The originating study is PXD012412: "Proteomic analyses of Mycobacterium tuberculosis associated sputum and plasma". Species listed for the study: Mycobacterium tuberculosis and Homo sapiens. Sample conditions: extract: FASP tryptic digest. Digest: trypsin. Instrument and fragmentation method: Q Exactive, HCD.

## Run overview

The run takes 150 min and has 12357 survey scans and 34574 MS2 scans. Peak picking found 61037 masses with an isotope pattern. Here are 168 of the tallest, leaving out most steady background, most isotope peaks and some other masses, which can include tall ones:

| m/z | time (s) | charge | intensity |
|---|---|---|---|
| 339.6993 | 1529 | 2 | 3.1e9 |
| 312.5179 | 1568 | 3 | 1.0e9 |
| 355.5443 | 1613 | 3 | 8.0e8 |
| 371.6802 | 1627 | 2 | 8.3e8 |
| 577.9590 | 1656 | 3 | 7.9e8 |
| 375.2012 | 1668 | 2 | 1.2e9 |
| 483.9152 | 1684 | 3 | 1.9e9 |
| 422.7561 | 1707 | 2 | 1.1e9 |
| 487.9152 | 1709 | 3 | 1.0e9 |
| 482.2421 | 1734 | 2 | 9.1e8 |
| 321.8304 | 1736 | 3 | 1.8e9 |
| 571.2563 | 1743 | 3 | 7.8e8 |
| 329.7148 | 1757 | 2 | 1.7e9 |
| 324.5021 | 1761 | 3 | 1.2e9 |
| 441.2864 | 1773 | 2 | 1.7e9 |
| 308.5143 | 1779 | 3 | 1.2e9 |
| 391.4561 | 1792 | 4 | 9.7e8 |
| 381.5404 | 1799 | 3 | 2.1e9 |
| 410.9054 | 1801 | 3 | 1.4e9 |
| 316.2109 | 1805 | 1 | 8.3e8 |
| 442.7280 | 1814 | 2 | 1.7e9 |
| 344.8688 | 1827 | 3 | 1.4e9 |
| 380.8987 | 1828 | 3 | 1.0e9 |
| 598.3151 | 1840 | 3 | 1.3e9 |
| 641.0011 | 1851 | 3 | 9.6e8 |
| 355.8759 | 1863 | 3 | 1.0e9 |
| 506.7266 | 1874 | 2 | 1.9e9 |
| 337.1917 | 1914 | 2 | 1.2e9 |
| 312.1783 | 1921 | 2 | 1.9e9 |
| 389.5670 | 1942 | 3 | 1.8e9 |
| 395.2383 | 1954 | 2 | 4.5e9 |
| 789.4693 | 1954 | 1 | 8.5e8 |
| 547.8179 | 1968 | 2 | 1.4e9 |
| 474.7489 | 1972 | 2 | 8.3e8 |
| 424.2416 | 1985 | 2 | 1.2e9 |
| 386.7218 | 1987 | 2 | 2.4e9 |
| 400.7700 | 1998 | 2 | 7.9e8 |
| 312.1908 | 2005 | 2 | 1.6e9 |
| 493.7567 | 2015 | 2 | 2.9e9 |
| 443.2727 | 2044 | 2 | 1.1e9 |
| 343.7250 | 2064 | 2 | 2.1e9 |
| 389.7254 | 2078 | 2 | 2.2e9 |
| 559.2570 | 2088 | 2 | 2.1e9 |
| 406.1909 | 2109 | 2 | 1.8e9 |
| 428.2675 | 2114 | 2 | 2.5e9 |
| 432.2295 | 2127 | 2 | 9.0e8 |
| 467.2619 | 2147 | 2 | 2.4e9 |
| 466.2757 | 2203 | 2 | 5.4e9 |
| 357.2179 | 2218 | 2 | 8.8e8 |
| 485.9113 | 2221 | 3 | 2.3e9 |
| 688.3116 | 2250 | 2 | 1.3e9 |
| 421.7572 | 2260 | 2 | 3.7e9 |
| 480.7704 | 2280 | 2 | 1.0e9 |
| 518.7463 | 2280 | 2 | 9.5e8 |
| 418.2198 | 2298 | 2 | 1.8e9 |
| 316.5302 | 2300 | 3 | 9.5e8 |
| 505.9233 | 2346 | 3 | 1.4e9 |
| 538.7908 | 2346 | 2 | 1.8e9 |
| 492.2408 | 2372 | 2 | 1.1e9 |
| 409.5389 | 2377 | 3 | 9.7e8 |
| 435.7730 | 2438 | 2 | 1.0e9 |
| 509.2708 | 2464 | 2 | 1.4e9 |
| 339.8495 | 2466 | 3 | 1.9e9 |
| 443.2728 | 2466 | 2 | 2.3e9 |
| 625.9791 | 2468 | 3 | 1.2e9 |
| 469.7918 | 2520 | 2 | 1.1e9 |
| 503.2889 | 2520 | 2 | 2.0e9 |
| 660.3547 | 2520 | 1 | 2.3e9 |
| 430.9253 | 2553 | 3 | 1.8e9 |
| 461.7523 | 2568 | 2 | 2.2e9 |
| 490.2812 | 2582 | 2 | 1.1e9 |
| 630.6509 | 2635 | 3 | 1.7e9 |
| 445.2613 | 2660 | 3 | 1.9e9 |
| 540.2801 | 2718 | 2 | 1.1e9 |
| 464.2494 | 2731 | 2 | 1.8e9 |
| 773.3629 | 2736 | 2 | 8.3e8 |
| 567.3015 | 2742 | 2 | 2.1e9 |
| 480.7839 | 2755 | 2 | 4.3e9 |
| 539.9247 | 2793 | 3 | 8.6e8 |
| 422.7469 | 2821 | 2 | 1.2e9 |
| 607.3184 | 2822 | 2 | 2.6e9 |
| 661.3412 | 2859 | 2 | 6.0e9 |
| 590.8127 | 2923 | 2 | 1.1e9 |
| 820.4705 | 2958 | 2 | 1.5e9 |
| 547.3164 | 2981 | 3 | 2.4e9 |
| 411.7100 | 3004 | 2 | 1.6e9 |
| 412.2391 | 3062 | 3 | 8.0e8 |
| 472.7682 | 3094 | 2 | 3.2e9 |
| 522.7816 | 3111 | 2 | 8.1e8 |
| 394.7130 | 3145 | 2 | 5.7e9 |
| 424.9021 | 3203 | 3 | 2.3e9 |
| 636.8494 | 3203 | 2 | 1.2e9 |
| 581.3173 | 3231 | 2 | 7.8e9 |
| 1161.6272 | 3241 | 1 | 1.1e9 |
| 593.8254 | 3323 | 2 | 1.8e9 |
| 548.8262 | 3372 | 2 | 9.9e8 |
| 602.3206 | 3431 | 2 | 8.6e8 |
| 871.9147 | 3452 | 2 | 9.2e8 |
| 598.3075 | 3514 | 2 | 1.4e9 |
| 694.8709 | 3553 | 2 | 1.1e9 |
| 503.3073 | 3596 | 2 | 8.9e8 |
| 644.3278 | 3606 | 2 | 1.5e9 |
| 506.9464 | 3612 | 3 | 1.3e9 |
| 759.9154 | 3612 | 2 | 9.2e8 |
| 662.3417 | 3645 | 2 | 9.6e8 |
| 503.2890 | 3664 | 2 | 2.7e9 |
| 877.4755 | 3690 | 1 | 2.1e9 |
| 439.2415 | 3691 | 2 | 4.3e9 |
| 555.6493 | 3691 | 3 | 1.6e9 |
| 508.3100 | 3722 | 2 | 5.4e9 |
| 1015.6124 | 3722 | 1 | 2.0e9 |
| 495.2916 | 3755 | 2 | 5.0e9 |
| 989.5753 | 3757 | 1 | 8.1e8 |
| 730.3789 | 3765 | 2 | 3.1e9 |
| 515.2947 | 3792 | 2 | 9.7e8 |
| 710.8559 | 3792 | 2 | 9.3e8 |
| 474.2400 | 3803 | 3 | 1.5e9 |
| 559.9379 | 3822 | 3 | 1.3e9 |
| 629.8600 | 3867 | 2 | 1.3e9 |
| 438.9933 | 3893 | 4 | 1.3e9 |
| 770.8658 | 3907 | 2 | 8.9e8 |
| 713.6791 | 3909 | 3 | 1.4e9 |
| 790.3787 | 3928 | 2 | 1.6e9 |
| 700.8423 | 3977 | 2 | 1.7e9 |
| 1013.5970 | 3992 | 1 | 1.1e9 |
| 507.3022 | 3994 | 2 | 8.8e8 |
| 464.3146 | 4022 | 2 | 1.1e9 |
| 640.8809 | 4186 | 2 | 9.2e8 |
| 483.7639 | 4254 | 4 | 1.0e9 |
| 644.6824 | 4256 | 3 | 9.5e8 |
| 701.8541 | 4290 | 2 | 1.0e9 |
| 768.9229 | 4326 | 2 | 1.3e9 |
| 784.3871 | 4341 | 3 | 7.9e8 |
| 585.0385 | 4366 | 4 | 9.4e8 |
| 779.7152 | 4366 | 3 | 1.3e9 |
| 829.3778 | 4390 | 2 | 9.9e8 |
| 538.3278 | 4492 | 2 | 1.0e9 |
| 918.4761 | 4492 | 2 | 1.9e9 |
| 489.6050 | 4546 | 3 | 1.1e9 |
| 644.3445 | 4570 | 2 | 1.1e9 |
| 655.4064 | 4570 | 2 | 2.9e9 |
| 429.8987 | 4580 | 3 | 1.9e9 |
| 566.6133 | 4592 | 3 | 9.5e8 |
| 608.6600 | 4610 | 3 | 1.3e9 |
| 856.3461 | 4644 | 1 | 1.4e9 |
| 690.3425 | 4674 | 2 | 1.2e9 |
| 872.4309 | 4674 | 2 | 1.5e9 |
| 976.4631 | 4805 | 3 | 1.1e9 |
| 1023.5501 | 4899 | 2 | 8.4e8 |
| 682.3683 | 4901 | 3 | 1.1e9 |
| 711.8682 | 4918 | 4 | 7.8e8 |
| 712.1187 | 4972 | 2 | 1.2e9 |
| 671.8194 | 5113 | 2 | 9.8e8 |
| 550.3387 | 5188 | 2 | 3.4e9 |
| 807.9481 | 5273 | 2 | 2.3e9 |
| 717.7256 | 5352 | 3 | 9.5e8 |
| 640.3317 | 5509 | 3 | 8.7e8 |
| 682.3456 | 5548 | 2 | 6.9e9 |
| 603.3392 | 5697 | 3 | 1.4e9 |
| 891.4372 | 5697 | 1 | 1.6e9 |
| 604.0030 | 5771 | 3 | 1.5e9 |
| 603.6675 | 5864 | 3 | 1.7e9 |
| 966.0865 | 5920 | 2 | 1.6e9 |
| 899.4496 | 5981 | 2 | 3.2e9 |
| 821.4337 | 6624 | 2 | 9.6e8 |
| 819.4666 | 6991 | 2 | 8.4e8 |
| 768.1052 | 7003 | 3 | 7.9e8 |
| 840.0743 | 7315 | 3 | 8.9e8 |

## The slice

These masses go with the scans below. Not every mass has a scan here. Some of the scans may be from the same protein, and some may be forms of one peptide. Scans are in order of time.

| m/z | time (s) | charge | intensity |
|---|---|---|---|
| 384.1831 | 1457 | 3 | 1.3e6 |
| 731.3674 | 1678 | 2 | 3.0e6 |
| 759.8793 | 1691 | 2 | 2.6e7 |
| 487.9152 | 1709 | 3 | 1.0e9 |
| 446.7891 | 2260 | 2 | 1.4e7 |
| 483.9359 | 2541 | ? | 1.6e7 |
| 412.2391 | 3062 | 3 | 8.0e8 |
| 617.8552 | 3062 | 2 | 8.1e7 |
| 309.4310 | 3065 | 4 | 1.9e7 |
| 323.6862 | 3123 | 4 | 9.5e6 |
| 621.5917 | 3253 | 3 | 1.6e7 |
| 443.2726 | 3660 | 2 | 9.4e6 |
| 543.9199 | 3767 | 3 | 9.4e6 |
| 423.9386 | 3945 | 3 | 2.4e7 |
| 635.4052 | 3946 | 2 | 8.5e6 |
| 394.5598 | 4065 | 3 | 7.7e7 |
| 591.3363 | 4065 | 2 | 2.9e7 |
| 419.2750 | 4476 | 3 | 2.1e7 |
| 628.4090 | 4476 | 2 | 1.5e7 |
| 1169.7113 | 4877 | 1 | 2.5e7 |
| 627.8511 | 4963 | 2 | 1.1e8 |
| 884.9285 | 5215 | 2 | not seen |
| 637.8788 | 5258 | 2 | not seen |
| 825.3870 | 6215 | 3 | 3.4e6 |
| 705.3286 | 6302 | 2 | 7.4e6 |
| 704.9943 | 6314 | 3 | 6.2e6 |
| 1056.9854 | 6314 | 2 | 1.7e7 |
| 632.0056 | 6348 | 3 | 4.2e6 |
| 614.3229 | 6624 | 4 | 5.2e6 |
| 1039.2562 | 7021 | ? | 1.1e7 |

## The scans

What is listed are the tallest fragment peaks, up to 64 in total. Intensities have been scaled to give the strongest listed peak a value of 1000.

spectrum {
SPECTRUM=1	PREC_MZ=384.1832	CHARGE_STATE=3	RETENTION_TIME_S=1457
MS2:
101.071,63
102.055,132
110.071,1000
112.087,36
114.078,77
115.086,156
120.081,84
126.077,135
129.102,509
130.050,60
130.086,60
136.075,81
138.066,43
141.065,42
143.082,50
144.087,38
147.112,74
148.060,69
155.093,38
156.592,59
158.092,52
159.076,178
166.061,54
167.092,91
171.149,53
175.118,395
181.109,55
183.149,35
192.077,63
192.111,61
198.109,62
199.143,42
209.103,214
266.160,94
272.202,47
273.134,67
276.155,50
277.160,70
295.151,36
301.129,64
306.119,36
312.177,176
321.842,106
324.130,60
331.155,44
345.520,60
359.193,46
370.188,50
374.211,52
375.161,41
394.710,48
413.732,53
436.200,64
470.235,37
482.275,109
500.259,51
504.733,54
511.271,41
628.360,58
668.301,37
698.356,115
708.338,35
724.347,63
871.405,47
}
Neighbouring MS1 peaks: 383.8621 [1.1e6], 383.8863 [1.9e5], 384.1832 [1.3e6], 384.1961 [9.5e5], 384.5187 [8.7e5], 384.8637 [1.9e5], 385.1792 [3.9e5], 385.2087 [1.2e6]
Proposed peptide: AAHYHTH[Carbamidomethyl]KE (60%); else AAHYH[Carbamidomethyl]THKE (5%)
The site of the modification is ambiguous.
Fragment annotation, taking the likeliest candidate: {"imm H": 110.071, "a2": 115.086, "imm E": 102.055, "imm Y": 136.075, "y1": 148.060, "y6++": 436.200, "y1-H2O": 130.050, "y7++": 504.733, "y2": 276.155, "b2": 143.082, "y6": 871.405, "y3": 470.235, "y5": 708.338}

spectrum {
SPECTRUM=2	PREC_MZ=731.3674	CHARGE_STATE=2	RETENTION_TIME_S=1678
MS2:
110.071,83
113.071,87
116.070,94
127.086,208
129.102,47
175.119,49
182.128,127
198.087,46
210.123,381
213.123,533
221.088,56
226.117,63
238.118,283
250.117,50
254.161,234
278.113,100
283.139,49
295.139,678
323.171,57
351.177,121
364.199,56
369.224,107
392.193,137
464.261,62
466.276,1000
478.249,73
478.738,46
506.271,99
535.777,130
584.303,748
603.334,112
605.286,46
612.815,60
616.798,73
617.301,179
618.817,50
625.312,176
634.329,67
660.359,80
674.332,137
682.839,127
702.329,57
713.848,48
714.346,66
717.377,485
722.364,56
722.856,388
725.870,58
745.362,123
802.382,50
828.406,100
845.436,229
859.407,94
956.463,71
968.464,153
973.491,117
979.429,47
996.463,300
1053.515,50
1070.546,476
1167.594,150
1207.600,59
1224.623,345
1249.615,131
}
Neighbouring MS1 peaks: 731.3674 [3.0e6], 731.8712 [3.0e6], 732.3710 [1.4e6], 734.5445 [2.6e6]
Proposed peptide: MGARTEVGPGPFSR (90%)
Fragment annotation: {"y7": 717.377, "precursor-NH3++": 722.856, "y3-NH3": 392.193, "b7": 745.362, "y4": 506.271, "y6": 660.359, "b10": 956.463, "precursor-H2O++": 722.364, "b11": 1053.515, "b8": 802.382, "y1": 175.119, "b10++": 478.738}

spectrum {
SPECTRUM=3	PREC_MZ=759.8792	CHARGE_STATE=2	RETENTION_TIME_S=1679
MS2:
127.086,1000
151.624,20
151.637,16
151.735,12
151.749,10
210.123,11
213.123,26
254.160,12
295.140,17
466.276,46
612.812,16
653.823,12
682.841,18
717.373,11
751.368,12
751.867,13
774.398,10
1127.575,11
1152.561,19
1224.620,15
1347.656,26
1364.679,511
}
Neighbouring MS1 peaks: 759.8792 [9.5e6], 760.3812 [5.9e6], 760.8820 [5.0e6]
Proposed peptide: [Carbamidomethyl]-MGARTEVGPGPFSR (15%); else M[Carbamidomethyl]GARTEVGPGPFSR (10%); else MGARTE[Carbamidomethyl]VGPGPFSR (5%)
The site of the modification is ambiguous.
Fragment annotation, taking the likeliest candidate: {"precursor-NH3++ M+1": 751.867, "precursor-NH3++": 751.368, "y7": 717.373}

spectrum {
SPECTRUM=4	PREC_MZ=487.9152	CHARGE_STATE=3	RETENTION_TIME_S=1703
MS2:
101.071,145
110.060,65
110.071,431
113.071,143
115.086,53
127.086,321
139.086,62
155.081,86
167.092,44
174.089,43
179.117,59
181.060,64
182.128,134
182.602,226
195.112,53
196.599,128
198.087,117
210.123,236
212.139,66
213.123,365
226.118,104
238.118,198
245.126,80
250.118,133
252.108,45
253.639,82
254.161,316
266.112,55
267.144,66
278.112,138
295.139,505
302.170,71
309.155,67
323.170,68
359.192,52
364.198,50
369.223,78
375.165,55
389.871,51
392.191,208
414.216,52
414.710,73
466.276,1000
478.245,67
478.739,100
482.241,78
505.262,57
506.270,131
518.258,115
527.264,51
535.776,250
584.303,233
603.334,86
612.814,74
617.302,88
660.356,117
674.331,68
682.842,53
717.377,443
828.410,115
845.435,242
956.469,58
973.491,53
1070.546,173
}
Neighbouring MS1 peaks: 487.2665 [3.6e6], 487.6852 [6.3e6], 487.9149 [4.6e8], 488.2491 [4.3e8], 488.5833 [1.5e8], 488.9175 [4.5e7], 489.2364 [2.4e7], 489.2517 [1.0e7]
The same neutral mass as scan 2, at another charge and at about the same time. Shared peaks include that scan's b10, b10++, y4, y6 and y7.
Proposed peptide: MGARTEVGPGPFSR (85%)
Fragment annotation: {"y7": 717.377, "y3-NH3": 392.191, "y4": 506.270, "y3-NH3++": 196.599, "y6": 660.356, "b11-H2O++": 518.258, "b10++": 478.739, "y4++": 253.639, "y2-NH3": 245.126, "precursor-NH3+++": 482.241, "b10": 956.469, "y7++": 359.192, "b11++": 527.264}

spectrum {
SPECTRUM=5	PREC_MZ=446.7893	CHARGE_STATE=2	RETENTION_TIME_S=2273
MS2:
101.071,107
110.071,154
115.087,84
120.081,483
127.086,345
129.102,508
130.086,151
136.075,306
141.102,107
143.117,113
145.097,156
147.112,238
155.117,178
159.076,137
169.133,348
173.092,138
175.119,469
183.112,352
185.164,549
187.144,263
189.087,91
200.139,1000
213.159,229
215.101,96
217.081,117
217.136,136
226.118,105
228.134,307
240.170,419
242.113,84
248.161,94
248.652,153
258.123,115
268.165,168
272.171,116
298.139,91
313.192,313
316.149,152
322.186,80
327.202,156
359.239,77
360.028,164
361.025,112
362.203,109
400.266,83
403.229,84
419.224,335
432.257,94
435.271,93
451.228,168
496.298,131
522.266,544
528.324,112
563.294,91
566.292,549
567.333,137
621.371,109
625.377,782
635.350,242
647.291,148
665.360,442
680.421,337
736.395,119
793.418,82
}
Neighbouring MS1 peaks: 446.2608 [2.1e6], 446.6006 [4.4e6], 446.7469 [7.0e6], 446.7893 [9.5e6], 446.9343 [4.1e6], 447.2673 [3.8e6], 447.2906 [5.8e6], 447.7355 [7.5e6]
Proposed peptide: LVLAHLAR (99%)
Fragment annotation: {"a2": 185.164, "y1": 175.119, "y6": 680.421, "b2": 213.159, "imm H": 110.071, "y4++": 248.652, "y5": 567.333, "y4": 496.298, "y3": 359.239}
Probable second peptide in the scan: TGTLAFER, charge 2, m/z 447.74; its peaks: b2 159.076, y3 451.228, y4 522.266, y5 635.350, y6 736.395, y7 793.418

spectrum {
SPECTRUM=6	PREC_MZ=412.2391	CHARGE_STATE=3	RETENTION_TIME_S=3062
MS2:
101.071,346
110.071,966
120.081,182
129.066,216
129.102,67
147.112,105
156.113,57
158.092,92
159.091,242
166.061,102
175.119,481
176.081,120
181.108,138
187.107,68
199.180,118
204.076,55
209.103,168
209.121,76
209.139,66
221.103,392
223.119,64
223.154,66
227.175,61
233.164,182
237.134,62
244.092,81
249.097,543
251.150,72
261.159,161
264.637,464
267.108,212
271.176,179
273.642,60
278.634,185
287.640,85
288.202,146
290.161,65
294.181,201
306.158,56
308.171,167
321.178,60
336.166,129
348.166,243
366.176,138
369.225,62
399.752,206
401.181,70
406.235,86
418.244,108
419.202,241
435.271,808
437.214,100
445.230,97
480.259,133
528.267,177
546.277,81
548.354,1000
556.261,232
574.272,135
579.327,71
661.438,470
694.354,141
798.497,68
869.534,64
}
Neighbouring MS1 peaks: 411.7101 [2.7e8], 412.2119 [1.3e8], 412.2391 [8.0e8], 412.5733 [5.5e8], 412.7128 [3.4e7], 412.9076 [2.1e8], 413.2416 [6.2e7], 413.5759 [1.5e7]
Proposed peptide: EHVAHLLFLR (99%)
Fragment annotation: {"y4": 548.354, "imm H": 110.071, "y3": 435.271, "b2-H2O": 249.097, "y1": 175.119, "y5": 661.438, "b3-H2O": 348.166, "b4-H2O": 419.202, "b5-H2O": 556.261, "b2": 267.108, "y6++": 399.752, "b5-H2O++": 278.634, "imm F": 120.081, "int(LF-CO)": 233.164, "y2-NH3": 271.176, "int(AH)": 209.103, "int(HVA)": 308.171, "int(LF)": 261.159, "y2": 288.202, "int(AH-CO)": 181.108, "b3": 366.176, "b5": 574.272, "int(LL-CO)": 199.180, "y3-NH3": 418.244, "b4": 437.214, "int(HVAH)": 445.230, "y1-NH3": 158.092, "precursor-H2O+++": 406.235, "b5++": 287.640, "a5": 546.277, "int(HL)": 251.150, "y6": 798.497, "int(HL-CO)": 223.154, "int(HV-CO)": 209.139, "y7": 869.534, "int(HV)": 237.134, "y9+++": 369.225, "int(LL)": 227.175}
Probable second peptide in the scan: GADVWFK, charge 2, m/z 411.71; its peaks: b2 129.066, y1 147.112, b3 244.092, y2 294.181, y3 480.259, y4 579.327, y5 694.354

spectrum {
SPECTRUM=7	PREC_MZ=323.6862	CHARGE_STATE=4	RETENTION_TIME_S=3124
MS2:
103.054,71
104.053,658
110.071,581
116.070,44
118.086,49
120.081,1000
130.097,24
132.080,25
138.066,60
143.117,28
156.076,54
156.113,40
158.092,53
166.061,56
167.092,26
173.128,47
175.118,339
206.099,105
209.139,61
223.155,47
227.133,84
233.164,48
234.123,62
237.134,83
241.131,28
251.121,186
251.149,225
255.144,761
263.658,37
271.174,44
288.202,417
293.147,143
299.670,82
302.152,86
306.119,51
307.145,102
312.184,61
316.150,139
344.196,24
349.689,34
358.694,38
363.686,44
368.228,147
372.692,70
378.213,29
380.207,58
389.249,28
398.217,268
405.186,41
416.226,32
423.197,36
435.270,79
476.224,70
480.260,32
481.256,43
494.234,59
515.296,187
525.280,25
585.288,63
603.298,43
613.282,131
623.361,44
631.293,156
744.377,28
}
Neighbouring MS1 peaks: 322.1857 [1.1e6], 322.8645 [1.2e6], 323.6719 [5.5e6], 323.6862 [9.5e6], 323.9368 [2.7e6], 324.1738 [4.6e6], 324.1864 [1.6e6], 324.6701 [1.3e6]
Proposed peptide: EH[Carbamidomethyl]VAHLLFLR (40%); else [Carbamidomethyl]-EHVAHLLFLR (25%); else E[Carbamidomethyl]HVAHLLFLR (10%)
The site of the modification is ambiguous.
Fragment annotation, taking the likeliest candidate: {"imm F": 120.081, "imm H": 110.071, "y2": 288.202, "y1": 175.118, "int(HL)": 251.149, "b5": 631.293, "b5++": 316.150, "b5-H2O": 613.282, "b5-H2O++": 307.145, "y3": 435.270, "b6++": 372.692, "b4-H2O": 476.224, "b4": 494.234, "y1-NH3": 158.092, "b2-H2O": 306.119, "int(HL-CO)": 223.155, "b6-H2O++": 363.686, "y2-NH3": 271.174, "a5": 603.298, "b3-H2O": 405.186, "b3": 423.197, "b6": 744.377}

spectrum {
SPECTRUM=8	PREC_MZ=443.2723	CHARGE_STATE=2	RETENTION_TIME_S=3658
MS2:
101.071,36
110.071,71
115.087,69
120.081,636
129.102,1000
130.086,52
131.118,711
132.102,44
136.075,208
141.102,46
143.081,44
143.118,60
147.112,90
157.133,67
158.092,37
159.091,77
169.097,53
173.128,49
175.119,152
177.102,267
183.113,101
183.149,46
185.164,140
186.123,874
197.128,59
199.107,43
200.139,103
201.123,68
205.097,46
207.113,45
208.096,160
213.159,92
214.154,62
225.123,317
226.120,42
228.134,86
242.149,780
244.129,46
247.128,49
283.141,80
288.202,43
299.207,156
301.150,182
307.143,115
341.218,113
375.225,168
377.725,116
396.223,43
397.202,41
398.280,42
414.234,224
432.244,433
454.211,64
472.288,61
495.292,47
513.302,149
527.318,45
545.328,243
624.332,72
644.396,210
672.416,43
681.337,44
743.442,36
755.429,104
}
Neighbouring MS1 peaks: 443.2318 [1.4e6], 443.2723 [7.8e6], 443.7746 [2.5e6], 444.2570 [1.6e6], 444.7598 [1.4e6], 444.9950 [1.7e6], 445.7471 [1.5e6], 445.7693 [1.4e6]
Proposed peptide: LQVLGKDL (99%)
Fragment annotation: {"b2": 242.149, "y4": 432.244, "b2-NH3": 225.123, "y5": 545.328, "y4-H2O": 414.234, "y6": 644.396, "int(GKD)": 301.150, "y3": 375.225, "int(LGK)": 299.207, "b7++": 377.725, "b3": 341.218, "y7-NH3": 755.429, "a2": 214.154, "y2": 247.128, "y5-H2O": 527.318, "y1": 132.102, "imm Q": 101.071}

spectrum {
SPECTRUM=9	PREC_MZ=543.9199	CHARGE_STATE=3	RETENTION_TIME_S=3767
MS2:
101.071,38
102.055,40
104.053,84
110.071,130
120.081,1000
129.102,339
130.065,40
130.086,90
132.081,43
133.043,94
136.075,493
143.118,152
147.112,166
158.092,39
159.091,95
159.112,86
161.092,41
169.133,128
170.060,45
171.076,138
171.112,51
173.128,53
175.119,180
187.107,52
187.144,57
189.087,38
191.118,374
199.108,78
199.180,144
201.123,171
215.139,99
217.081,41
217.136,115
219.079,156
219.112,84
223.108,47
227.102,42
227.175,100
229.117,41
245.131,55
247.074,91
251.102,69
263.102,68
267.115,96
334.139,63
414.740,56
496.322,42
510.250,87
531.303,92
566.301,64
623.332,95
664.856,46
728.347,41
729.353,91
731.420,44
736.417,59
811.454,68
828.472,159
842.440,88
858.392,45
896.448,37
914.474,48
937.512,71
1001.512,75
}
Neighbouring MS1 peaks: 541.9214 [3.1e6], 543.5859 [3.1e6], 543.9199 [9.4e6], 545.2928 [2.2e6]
Proposed peptide: AFDMYSGDVM[Oxidation]HLVK picked at isotope +1 (75%)
Fragment annotation: {"imm F": 120.081, "imm Y": 136.075, "a2": 191.118, "y1-H2O": 129.102, "y1": 147.112, "imm H": 110.071, "y1-NH3": 130.086, "imm M": 104.053, "b2": 219.112, "y9": 1001.512, "y9-CH4SO": 937.512, "b3": 334.139, "y8": 914.474, "y4": 496.322}

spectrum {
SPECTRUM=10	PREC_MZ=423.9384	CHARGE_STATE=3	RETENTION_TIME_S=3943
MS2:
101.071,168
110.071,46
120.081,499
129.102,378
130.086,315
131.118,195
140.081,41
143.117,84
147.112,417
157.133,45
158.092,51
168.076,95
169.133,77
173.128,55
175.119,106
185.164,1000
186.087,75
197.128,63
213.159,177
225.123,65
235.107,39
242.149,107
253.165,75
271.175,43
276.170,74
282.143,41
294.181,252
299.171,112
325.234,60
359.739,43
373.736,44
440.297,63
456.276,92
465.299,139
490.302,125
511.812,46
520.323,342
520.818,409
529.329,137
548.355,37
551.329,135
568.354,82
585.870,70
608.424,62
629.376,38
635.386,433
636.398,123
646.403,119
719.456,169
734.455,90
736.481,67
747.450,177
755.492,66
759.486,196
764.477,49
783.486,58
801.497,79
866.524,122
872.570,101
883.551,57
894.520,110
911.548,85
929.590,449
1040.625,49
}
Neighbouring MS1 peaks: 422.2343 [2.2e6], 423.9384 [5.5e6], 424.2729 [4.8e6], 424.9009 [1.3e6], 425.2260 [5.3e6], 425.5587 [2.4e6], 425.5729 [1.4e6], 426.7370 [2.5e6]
Proposed peptide: VLQGLLRPVFK (99%)
Fragment annotation: {"a2": 185.164, "imm F": 120.081, "y8": 929.590, "y1": 147.112, "y9-NH3++": 520.818, "y1-H2O": 129.102, "y1-NH3": 130.086, "y2": 294.181, "y6": 759.486, "b2": 213.159, "imm Q": 101.071, "y8++": 465.299, "y9++": 529.329, "y4": 490.302, "y5": 646.403, "int(LQG)": 299.171, "int(LQ)": 242.149, "y7": 872.570, "int(QG)": 186.087, "y2-H2O": 276.170, "y10++": 585.870, "int(GLLR)": 440.297, "y3++": 197.128, "int(QG-CO)": 158.092, "y9-NH3": 1040.625, "y5-NH3": 629.376}

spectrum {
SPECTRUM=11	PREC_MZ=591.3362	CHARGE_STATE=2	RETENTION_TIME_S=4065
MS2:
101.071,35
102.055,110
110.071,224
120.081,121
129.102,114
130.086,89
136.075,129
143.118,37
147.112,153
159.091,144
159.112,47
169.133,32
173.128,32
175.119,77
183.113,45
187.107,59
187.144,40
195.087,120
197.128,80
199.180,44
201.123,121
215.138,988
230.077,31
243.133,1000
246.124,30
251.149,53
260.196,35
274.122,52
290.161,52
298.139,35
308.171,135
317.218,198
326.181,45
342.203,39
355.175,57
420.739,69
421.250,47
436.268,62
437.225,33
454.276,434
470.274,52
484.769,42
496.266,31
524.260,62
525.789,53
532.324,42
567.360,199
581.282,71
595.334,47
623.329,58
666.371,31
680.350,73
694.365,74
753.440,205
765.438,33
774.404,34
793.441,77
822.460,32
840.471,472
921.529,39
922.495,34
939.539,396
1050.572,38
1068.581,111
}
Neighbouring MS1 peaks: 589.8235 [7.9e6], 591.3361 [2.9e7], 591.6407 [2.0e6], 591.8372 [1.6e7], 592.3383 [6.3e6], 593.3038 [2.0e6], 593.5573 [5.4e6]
Proposed peptide: LEVSWLHGLK (99%)
Fragment annotation: {"b2": 243.133, "a2": 215.138, "y7": 840.471, "y4": 454.276, "y8": 939.539, "imm H": 110.071, "y6": 753.440, "y5": 567.360, "y3": 317.218, "y1": 147.112, "imm W": 159.091, "int(LHG)": 308.171, "int(HG)": 195.087, "y1-H2O": 129.102, "y9": 1068.581, "imm E": 102.055, "y1-NH3": 130.086, "y7++": 420.739, "y4-H2O": 436.268, "int(SWLH)": 524.260, "int(VS)": 187.107, "y9-H2O++": 525.789, "int(LH)": 251.149, "y8++": 470.274, "int(VS-CO)": 159.112, "y8-H2O": 921.529, "b3": 342.203, "y9-H2O": 1050.572, "y2": 260.196, "y7-H2O": 822.460}

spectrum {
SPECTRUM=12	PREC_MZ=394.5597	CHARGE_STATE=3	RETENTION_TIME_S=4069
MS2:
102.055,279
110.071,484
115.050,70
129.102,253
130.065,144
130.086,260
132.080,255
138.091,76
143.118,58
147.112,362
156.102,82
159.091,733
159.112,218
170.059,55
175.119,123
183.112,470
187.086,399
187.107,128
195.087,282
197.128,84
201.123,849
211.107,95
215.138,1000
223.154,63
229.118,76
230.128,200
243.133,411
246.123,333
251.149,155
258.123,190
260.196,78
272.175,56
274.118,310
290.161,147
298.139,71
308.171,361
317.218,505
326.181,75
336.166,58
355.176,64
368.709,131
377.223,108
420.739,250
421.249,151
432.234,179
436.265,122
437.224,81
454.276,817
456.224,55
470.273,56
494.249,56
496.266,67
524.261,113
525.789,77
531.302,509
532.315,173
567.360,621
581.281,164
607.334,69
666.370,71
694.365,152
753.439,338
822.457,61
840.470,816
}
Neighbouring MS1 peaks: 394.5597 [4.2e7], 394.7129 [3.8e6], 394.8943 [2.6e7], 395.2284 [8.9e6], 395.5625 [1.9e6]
Same neutral mass as scan 11, at another charge and at about the same time. Shared peaks include that scan's y2, y3, y4, y5, y6, y7, y7++ and y8++.
Proposed peptide: LEVSWLHGLK (99%)
Fragment annotation: {"a2": 215.138, "int(EV-CO)": 201.123, "y4": 454.276, "y7": 840.470, "imm W": 159.091, "y5": 567.360, "y3": 317.218, "imm H": 110.071, "b2": 243.133, "y1": 147.112, "int(LHG)": 308.171, "y6": 753.439, "int(SW-CO)": 246.123, "int(SW)": 274.118, "int(HG)": 195.087, "imm E": 102.055, "y1-NH3": 130.086, "y1-H2O": 129.102, "y7++": 420.739, "y3++": 159.112, "int(LH)": 251.149, "y6-NH3++": 368.709, "int(VS)": 187.107, "y4-H2O": 436.265, "int(SWLH)": 524.261, "y6++": 377.223, "int(EV-H2O)": 211.107, "y2": 260.196, "y9-H2O++": 525.789, "int(EV)": 229.118, "int(LH-CO)": 223.154, "y7-H2O": 822.457, "y8++": 470.273, "int(WLHG)": 494.249}

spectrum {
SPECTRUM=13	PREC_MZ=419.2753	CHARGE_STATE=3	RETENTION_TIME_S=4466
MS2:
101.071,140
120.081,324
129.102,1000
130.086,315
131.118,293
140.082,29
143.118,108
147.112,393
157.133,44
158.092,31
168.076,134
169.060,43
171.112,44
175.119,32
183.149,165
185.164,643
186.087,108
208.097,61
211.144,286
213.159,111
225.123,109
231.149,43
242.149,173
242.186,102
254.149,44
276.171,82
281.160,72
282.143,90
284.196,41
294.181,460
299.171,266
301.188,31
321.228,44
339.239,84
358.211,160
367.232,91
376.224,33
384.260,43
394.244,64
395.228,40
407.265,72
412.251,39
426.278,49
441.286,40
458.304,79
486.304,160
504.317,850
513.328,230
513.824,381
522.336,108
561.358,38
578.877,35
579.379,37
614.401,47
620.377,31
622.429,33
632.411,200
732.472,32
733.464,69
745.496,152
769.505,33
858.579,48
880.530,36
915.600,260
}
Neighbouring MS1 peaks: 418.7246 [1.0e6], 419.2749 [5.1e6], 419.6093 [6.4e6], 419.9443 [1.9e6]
Proposed peptide: VLQGLLKPLFK (99%)
Fragment annotation: {"y1-H2O": 129.102, "y4": 504.317, "a2": 185.164, "y2": 294.181, "y1": 147.112, "y9-NH3++": 513.824, "imm F": 120.081, "y1-NH3": 130.086, "int(PL)": 211.144, "int(LQG)": 299.171, "y8": 915.600, "y5": 632.411, "int(LQ)": 242.149, "int(PL-CO)": 183.149, "int(PLF)": 358.211, "y4-H2O": 486.304, "y6": 745.496, "imm Q": 101.071, "b2": 213.159, "y9++": 522.336, "int(GL-CO)": 143.118, "int(QG)": 186.087, "int(LK)": 242.186, "int(LKP)": 339.239, "y2-H2O": 276.171, "y8++": 458.304, "y3": 407.265, "y7": 858.579, "int(GL)": 171.112, "int(GLL)": 284.196, "y10++ M+1": 579.379, "y10++": 578.877, "int(QG-CO)": 158.092}

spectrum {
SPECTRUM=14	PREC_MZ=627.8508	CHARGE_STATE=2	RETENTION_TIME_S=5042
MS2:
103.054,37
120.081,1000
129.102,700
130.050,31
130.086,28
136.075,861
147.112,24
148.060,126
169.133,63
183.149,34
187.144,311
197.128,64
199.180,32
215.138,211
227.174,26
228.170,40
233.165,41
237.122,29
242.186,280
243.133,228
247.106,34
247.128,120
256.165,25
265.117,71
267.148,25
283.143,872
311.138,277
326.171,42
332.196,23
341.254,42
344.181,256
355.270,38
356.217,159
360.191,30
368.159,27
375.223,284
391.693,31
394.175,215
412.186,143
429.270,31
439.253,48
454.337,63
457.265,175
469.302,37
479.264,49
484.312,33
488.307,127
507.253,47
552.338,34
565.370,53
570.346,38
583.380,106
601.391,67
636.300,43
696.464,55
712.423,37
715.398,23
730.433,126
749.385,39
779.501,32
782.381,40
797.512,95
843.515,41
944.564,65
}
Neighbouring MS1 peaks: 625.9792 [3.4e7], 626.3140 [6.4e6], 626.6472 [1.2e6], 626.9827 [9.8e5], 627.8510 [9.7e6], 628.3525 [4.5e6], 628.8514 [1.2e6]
Proposed peptide: FYTIEILKVE (99%)
Fragment annotation: {"imm F": 120.081, "a2": 283.143, "imm Y": 136.075, "int(TI-CO)": 187.144, "y3": 375.223, "int(LK)": 242.186, "b2": 311.138, "int(TIE)": 344.181, "int(IE)": 243.133, "b3-H2O": 394.175, "int(TI)": 215.138, "int(TIEI)": 457.265, "int(IEI)": 356.217, "b3": 412.186, "y4": 488.307, "y1": 148.060, "y6": 730.433, "y2": 247.128, "y5-H2O": 583.380, "int(YT)": 265.117, "y5": 601.391, "y8": 944.564, "int(TI-H2O)": 197.128, "int(ILKV)": 454.337, "b5-H2O": 636.300, "int(TIE-H2O)": 326.171, "int(LKV)": 341.254, "y7": 843.515, "int(KV)": 228.170, "b6-H2O": 749.385, "int(ILK)": 355.270, "y6-H2O": 712.423, "int(IEIL)": 469.302, "int(YT-H2O)": 247.106, "int(EILK)": 484.312, "int(IL-CO)": 199.180, "y1-H2O": 130.050, "int(YT-CO)": 237.122, "int(IL)": 227.174}

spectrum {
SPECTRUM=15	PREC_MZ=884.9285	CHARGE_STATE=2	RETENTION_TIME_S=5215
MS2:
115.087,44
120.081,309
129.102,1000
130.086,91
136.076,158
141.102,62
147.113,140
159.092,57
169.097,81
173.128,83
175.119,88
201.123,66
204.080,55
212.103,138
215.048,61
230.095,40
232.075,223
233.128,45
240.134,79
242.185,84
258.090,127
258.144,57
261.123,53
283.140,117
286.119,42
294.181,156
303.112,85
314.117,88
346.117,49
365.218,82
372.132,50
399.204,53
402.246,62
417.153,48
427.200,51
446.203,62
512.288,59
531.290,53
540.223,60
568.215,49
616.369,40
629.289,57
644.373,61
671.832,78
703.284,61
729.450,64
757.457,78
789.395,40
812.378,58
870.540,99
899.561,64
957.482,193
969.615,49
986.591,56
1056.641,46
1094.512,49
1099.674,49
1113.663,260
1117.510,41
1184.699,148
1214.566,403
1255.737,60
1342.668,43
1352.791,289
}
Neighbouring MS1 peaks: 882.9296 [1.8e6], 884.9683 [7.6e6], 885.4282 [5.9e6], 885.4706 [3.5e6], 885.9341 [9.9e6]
Proposed peptide: C[Pyro-carbamidomethyl]GLIKPC[Carbamidomethyl]PANYFAFK (70%)
Fragment annotation: {"y1-H2O": 129.102, "y10": 1214.566, "imm F": 120.081, "y8": 957.482, "imm Y": 136.076, "y2": 294.181, "y1": 147.113, "int(PAN)": 283.140, "y1-NH3": 130.086, "b3": 314.117, "y3": 365.218, "y11++": 671.832, "int(PANY)": 446.203, "int(PC[Carbamidomethyl]PANY)": 703.284, "int(PC[Carbamidomethyl]PAN)": 540.223, "y4": 512.288, "b7": 812.378, "b11++": 629.289, "a4": 399.204, "b4": 427.200, "b10": 1094.512, "y11": 1342.668, "a3": 286.119, "y9": 1117.510, "y6": 789.395}

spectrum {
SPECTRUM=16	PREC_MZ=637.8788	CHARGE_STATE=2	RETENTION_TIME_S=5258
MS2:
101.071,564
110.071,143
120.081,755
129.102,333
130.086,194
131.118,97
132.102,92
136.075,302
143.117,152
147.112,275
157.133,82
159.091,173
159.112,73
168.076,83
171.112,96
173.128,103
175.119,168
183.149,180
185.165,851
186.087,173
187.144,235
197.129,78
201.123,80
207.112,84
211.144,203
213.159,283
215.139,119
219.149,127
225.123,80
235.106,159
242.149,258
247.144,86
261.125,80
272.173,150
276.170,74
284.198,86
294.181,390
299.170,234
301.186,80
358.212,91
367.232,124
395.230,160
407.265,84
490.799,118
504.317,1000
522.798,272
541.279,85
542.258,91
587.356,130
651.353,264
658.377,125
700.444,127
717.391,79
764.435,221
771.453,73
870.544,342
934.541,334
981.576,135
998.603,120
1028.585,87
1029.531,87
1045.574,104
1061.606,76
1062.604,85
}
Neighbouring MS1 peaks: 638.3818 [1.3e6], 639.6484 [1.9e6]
Proposed peptide: VLQGLLM[Oxidation]PLFK (99%)
Fragment annotation: {"y4": 504.317, "a2": 185.165, "imm F": 120.081, "imm Q": 101.071, "y2": 294.181, "y8-CH4SO": 870.544, "y8": 934.541, "y1-H2O": 129.102, "b2": 213.159, "y1": 147.112, "y5": 651.353, "int(LQ)": 242.149, "int(LQG)": 299.170, "y6": 764.435, "int(PL)": 211.144, "y1-NH3": 130.086, "int(PL-CO)": 183.149, "int(QG)": 186.087, "int(GL-CO)": 143.117, "b9": 981.576, "y5-CH4SO": 587.356, "y9-CH4SO": 998.603, "y9-NH3": 1045.574, "int(GL)": 171.112, "int(PLF)": 358.212, "int(GLL)": 284.198, "y9": 1062.604, "y3": 407.265, "int(LM[Oxidation])": 261.125, "y2-H2O": 276.170}

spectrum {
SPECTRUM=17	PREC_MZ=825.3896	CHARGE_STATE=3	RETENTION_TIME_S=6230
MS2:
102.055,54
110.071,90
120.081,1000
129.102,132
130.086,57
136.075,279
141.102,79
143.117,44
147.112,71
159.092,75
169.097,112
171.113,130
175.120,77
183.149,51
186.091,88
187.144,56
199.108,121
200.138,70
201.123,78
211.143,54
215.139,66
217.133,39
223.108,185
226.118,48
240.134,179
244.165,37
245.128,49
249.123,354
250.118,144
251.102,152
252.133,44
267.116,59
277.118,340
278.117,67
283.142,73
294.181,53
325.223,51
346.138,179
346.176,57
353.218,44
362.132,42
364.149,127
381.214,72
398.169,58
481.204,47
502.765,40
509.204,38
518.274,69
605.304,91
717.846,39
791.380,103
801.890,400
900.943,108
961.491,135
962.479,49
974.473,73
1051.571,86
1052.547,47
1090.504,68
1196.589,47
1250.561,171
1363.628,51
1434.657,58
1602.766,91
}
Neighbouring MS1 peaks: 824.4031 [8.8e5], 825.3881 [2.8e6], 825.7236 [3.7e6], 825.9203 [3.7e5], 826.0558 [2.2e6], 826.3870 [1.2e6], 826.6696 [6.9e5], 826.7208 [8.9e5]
Proposed peptide: FESYFPTPAALC[Carbamidomethyl]EGLWSHSFK (99%)
Fragment annotation: {"imm F": 120.081, "y14++": 801.890, "a2": 249.123, "b2": 277.118, "imm Y": 136.075, "int(SY-CO)": 223.108, "int(PAA)": 240.134, "b3-H2O": 346.138, "y10": 1250.561, "int(SY)": 251.102, "y8": 961.491, "y1-H2O": 129.102, "int(GL)": 171.113, "b3": 364.149, "int(PT)": 199.108, "int(PA)": 169.097, "y16++": 900.943, "y6": 791.380, "y5": 605.304, "y14": 1602.766, "imm H": 110.071, "int(PA-CO)": 141.102, "imm W": 159.092, "y17++": 974.473, "y3": 381.214, "y1": 147.112, "y4": 518.274, "y19-H2O++": 1090.504, "int(SYF)": 398.169, "y1-NH3": 130.086, "int(FPT)": 346.176, "imm E": 102.055, "y2": 294.181, "y11": 1363.628, "int(FP)": 245.128, "int(PAAL)": 353.218, "int(GL-CO)": 143.117, "int(FP-CO)": 217.133, "y12++": 717.846, "b4-H2O": 509.204}

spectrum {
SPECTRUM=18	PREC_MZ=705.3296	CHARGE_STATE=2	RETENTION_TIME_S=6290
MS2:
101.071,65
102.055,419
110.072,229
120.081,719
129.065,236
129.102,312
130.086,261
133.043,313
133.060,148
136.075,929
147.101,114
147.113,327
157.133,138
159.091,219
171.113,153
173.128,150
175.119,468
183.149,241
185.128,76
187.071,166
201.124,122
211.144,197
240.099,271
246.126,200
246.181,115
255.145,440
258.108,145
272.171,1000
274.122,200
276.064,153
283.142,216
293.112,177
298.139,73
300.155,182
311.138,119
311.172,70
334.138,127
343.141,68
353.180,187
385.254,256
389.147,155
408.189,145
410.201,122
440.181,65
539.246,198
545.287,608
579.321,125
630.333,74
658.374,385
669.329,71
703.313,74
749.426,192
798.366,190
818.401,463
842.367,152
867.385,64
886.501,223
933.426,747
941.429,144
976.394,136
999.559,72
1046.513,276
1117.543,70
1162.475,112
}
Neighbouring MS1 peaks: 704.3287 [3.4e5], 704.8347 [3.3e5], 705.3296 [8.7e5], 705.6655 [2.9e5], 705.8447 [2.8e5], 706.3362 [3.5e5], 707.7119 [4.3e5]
Proposed peptide: YEALDC[Carbamidomethyl]LC[Carbamidomethyl]IPR (99%)
Fragment annotation: {"y2": 272.171, "imm Y": 136.075, "y7": 933.426, "y4": 545.287, "y1": 175.119, "y6": 818.401, "y2-NH3": 255.145, "imm E": 102.055, "y5": 658.374, "imm C(cam)": 133.043, "y8": 1046.513, "y3": 385.254, "int(ALD)": 300.155, "b2": 293.112, "int(LDC[Carbamidomethyl])": 389.147, "y9": 1117.543}

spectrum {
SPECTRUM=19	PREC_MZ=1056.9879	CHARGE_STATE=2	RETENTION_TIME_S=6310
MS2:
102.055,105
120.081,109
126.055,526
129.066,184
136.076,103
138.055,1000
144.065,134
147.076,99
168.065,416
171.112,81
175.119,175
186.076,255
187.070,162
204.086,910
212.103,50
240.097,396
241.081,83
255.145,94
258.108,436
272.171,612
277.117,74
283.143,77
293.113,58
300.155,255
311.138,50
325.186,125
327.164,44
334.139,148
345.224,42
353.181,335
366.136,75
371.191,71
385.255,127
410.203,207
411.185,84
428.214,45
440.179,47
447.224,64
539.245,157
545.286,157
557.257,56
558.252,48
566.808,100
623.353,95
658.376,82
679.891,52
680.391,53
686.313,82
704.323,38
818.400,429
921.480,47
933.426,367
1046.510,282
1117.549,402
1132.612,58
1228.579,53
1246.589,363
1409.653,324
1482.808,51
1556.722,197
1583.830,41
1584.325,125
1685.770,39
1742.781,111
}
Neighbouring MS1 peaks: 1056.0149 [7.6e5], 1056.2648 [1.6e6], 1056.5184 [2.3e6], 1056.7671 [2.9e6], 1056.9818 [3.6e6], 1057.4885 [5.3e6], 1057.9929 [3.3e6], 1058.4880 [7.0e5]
Against scan 18, this peptide measures about 703.32 Da heavier. The peaks in common include that scan's y2, y3, y4, y5, y6, y7, y8 and y9.
Proposed peptide: EQLGEFYEALDC[Carbamidomethyl]LC[Carbamidomethyl]IPR (99%)
Fragment annotation: {"y2": 272.171, "b2": 258.108, "y6": 818.400, "y9": 1117.549, "b2-H2O": 240.097, "y7": 933.426, "y10": 1246.589, "b3-H2O": 353.181, "y11": 1409.653, "y8": 1046.510, "int(LGE)": 300.155, "b4-H2O": 410.203, "y12": 1556.722, "y1": 175.119, "int(GE)": 187.070, "y4": 545.286, "b5-H2O": 539.245, "int(GEF)": 334.139, "y3": 385.255, "y14": 1742.781, "imm F": 120.081, "a1": 102.055, "imm Y": 136.076, "y2-NH3": 255.145, "b4-NH3": 411.185, "b2-NH3": 241.081, "y5": 658.376, "b6-H2O": 686.313, "int(LG)": 171.112, "int(FY-CO)": 283.143, "int(EF)": 277.117, "b3": 371.191, "int(LGEF)": 447.224, "int(YE)": 293.113, "b5": 557.257, "y10-H2O": 1228.579, "int(FY)": 311.138, "int(EFY)": 440.179, "b4": 428.214, "y13": 1685.770, "b6": 704.323}

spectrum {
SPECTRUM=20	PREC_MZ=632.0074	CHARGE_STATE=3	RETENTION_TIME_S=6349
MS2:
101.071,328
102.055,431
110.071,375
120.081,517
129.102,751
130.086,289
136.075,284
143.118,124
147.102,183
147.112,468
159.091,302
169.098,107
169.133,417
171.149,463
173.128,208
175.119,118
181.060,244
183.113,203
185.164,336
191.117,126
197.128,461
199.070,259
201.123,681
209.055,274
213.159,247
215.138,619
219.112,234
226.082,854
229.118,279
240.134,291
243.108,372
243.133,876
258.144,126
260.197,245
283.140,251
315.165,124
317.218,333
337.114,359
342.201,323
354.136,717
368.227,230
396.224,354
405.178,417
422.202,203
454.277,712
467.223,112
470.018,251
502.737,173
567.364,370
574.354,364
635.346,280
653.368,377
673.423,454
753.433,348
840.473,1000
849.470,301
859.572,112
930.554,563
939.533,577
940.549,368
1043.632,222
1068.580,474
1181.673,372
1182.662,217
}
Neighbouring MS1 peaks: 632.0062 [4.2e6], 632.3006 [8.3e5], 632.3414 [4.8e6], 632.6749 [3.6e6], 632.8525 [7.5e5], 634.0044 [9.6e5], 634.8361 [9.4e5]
Relative to scan 11, the neutral mass is about 712.34 Da heavier. Recurring here: scan 11's y2, y3, y4, y5, y6, y7, y8 and y9.
Proposed peptide: ENQLEVLEVSWLHGLK (99%)
Fragment annotation: {"y7": 840.473, "b2-H2O": 226.082, "y1-H2O": 129.102, "b3-H2O": 354.136, "y4": 454.277, "y8": 939.533, "y9": 1068.580, "y1": 147.112, "a1": 102.055, "imm H": 110.071, "y10": 1181.673, "y5": 567.364, "y6": 753.433, "y3": 317.218, "imm Q": 101.071, "int(LEV)": 342.201, "imm W": 159.091, "y1-NH3": 130.086, "y2": 260.197, "b4-H2O": 467.223}

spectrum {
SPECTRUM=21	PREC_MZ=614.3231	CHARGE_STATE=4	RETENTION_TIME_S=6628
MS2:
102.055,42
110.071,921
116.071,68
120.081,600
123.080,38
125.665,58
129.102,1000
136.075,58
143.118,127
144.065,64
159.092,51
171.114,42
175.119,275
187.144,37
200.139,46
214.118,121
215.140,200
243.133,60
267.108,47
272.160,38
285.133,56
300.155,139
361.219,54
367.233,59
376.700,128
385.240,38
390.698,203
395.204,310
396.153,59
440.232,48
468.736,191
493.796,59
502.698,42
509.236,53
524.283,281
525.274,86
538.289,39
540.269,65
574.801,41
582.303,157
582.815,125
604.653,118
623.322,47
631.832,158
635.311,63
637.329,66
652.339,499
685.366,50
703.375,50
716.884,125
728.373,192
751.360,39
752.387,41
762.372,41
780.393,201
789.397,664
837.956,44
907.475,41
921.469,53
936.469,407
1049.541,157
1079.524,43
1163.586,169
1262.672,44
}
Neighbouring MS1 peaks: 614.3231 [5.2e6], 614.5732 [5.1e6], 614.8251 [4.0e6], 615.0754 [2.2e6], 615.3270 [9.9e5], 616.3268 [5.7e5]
Proposed peptide: [Acetyl]-TKLEEHLEGIVNIFHQYSVR (99%)
Fragment annotation: {"imm H": 110.071, "y6": 789.397, "imm F": 120.081, "y5": 652.339, "y7": 936.469, "y6++": 395.204, "y4": 524.283, "y1": 175.119, "b6++": 390.698, "b6": 780.393, "int(LE-CO)": 215.140, "y18+++": 728.373, "y7++": 468.736, "y9": 1163.586, "y10++": 631.832, "y9++": 582.303, "y8": 1049.541, "int(LEG)": 300.155, "int(GI-CO)": 143.118, "y12++": 716.884, "int(VN)": 214.118, "y15+++": 604.653, "y8++": 525.274, "a1": 116.071, "b9++": 540.269, "b1": 144.065, "y5-NH3": 635.311, "int(LE)": 243.133, "int(EEH)": 396.153, "b3-H2O": 367.233, "imm Y": 136.075, "int(FH)": 285.133, "y3": 361.219, "int(LEEH)": 509.236, "b12++": 703.375, "y10-NH3++": 623.322, "int(EH)": 267.108, "y10": 1262.672, "y14++": 837.956, "b9": 1079.524, "int(GI)": 171.114, "imm E": 102.055, "a6": 752.387, "b6-H2O": 762.372, "b3": 385.240, "b2": 272.160}

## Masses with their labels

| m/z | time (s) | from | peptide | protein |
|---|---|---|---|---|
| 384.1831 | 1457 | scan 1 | AAHYHTH[Carbamidomethyl]KE (uncertain) | S100A12, if the peptide is right |
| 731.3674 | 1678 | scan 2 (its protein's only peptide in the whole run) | MGARTEVGPGPFSR | IGDCC4 (rests on one peptide) |
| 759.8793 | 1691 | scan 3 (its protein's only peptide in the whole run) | [Carbamidomethyl]-MGARTEVGPGPFSR (only a guess) | IGDCC4, if the peptide is right (rests on one peptide) |
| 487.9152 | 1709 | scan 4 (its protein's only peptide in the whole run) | MGARTEVGPGPFSR | IGDCC4 (rests on one peptide) |
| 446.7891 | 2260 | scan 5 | LVLAHLAR | HK3 |
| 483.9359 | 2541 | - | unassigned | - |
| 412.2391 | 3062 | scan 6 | EHVAHLLFLR | ORM2 |
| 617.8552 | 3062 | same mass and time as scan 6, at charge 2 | EHVAHLLFLR | ORM2 |
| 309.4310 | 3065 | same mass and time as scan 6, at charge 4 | EHVAHLLFLR | ORM2 |
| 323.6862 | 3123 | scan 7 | EH[Carbamidomethyl]VAHLLFLR (only a guess) | ORM2, if the peptide is right |
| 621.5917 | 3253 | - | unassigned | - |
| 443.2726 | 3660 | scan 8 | LQVLGKDL | LRG1 |
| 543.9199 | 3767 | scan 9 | AFDMYSGDVM[Oxidation]HLVK picked at isotope +1 (uncertain) | FAM3D, if the peptide is right |
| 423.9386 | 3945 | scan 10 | VLQGLLRPVFK | MUC16 |
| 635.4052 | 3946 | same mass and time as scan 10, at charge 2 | VLQGLLRPVFK | MUC16 |
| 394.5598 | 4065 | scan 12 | LEVSWLHGLK | LRG1 |
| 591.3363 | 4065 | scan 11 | LEVSWLHGLK | LRG1 |
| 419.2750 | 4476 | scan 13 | VLQGLLKPLFK | MUC16 |
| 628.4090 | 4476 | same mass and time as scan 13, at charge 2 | VLQGLLKPLFK | MUC16 |
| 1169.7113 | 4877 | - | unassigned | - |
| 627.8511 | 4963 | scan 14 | FYTIEILKVE | PIP |
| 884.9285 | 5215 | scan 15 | C[Pyro-carbamidomethyl]GLIKPC[Carbamidomethyl]PANYFAFK (uncertain) | FAM3D, if the peptide is right |
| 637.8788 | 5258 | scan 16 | VLQGLLM[Oxidation]PLFK | MUC16 |
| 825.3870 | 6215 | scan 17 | FESYFPTPAALC[Carbamidomethyl]EGLWSHSFK | FOLR3 |
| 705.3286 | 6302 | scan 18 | YEALDC[Carbamidomethyl]LC[Carbamidomethyl]IPR | ORM2 |
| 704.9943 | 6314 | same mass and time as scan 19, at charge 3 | EQLGEFYEALDC[Carbamidomethyl]LC[Carbamidomethyl]IPR | ORM2 |
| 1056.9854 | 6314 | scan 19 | EQLGEFYEALDC[Carbamidomethyl]LC[Carbamidomethyl]IPR | ORM2 |
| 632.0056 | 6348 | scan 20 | ENQLEVLEVSWLHGLK | LRG1 |
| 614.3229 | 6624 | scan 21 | [Acetyl]-TKLEEHLEGIVNIFHQYSVR | S100A12 |
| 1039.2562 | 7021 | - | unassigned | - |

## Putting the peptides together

- Scans 6, 18 and 19: 3 peptides of Alpha-1-acid glycoprotein 2 (ORM2, P19652). These scans cover residues 114-123 and 154-170 of its 201 residues. Scan 7 may belong here too.
- Scans 8, 11, 12 and 20: 3 peptides of Leucine-rich alpha-2-glycoprotein (LRG1, P02750). These scans cover residues 149-164 and 224-231 of its 347 residues.
- Scans 10, 13 and 16: 3 peptides of Mucin-16 (MUC16, Q8WXI7). These scans cover residues 12261-12271, 13354-13364 and 13510-13520 of its 14507 residues.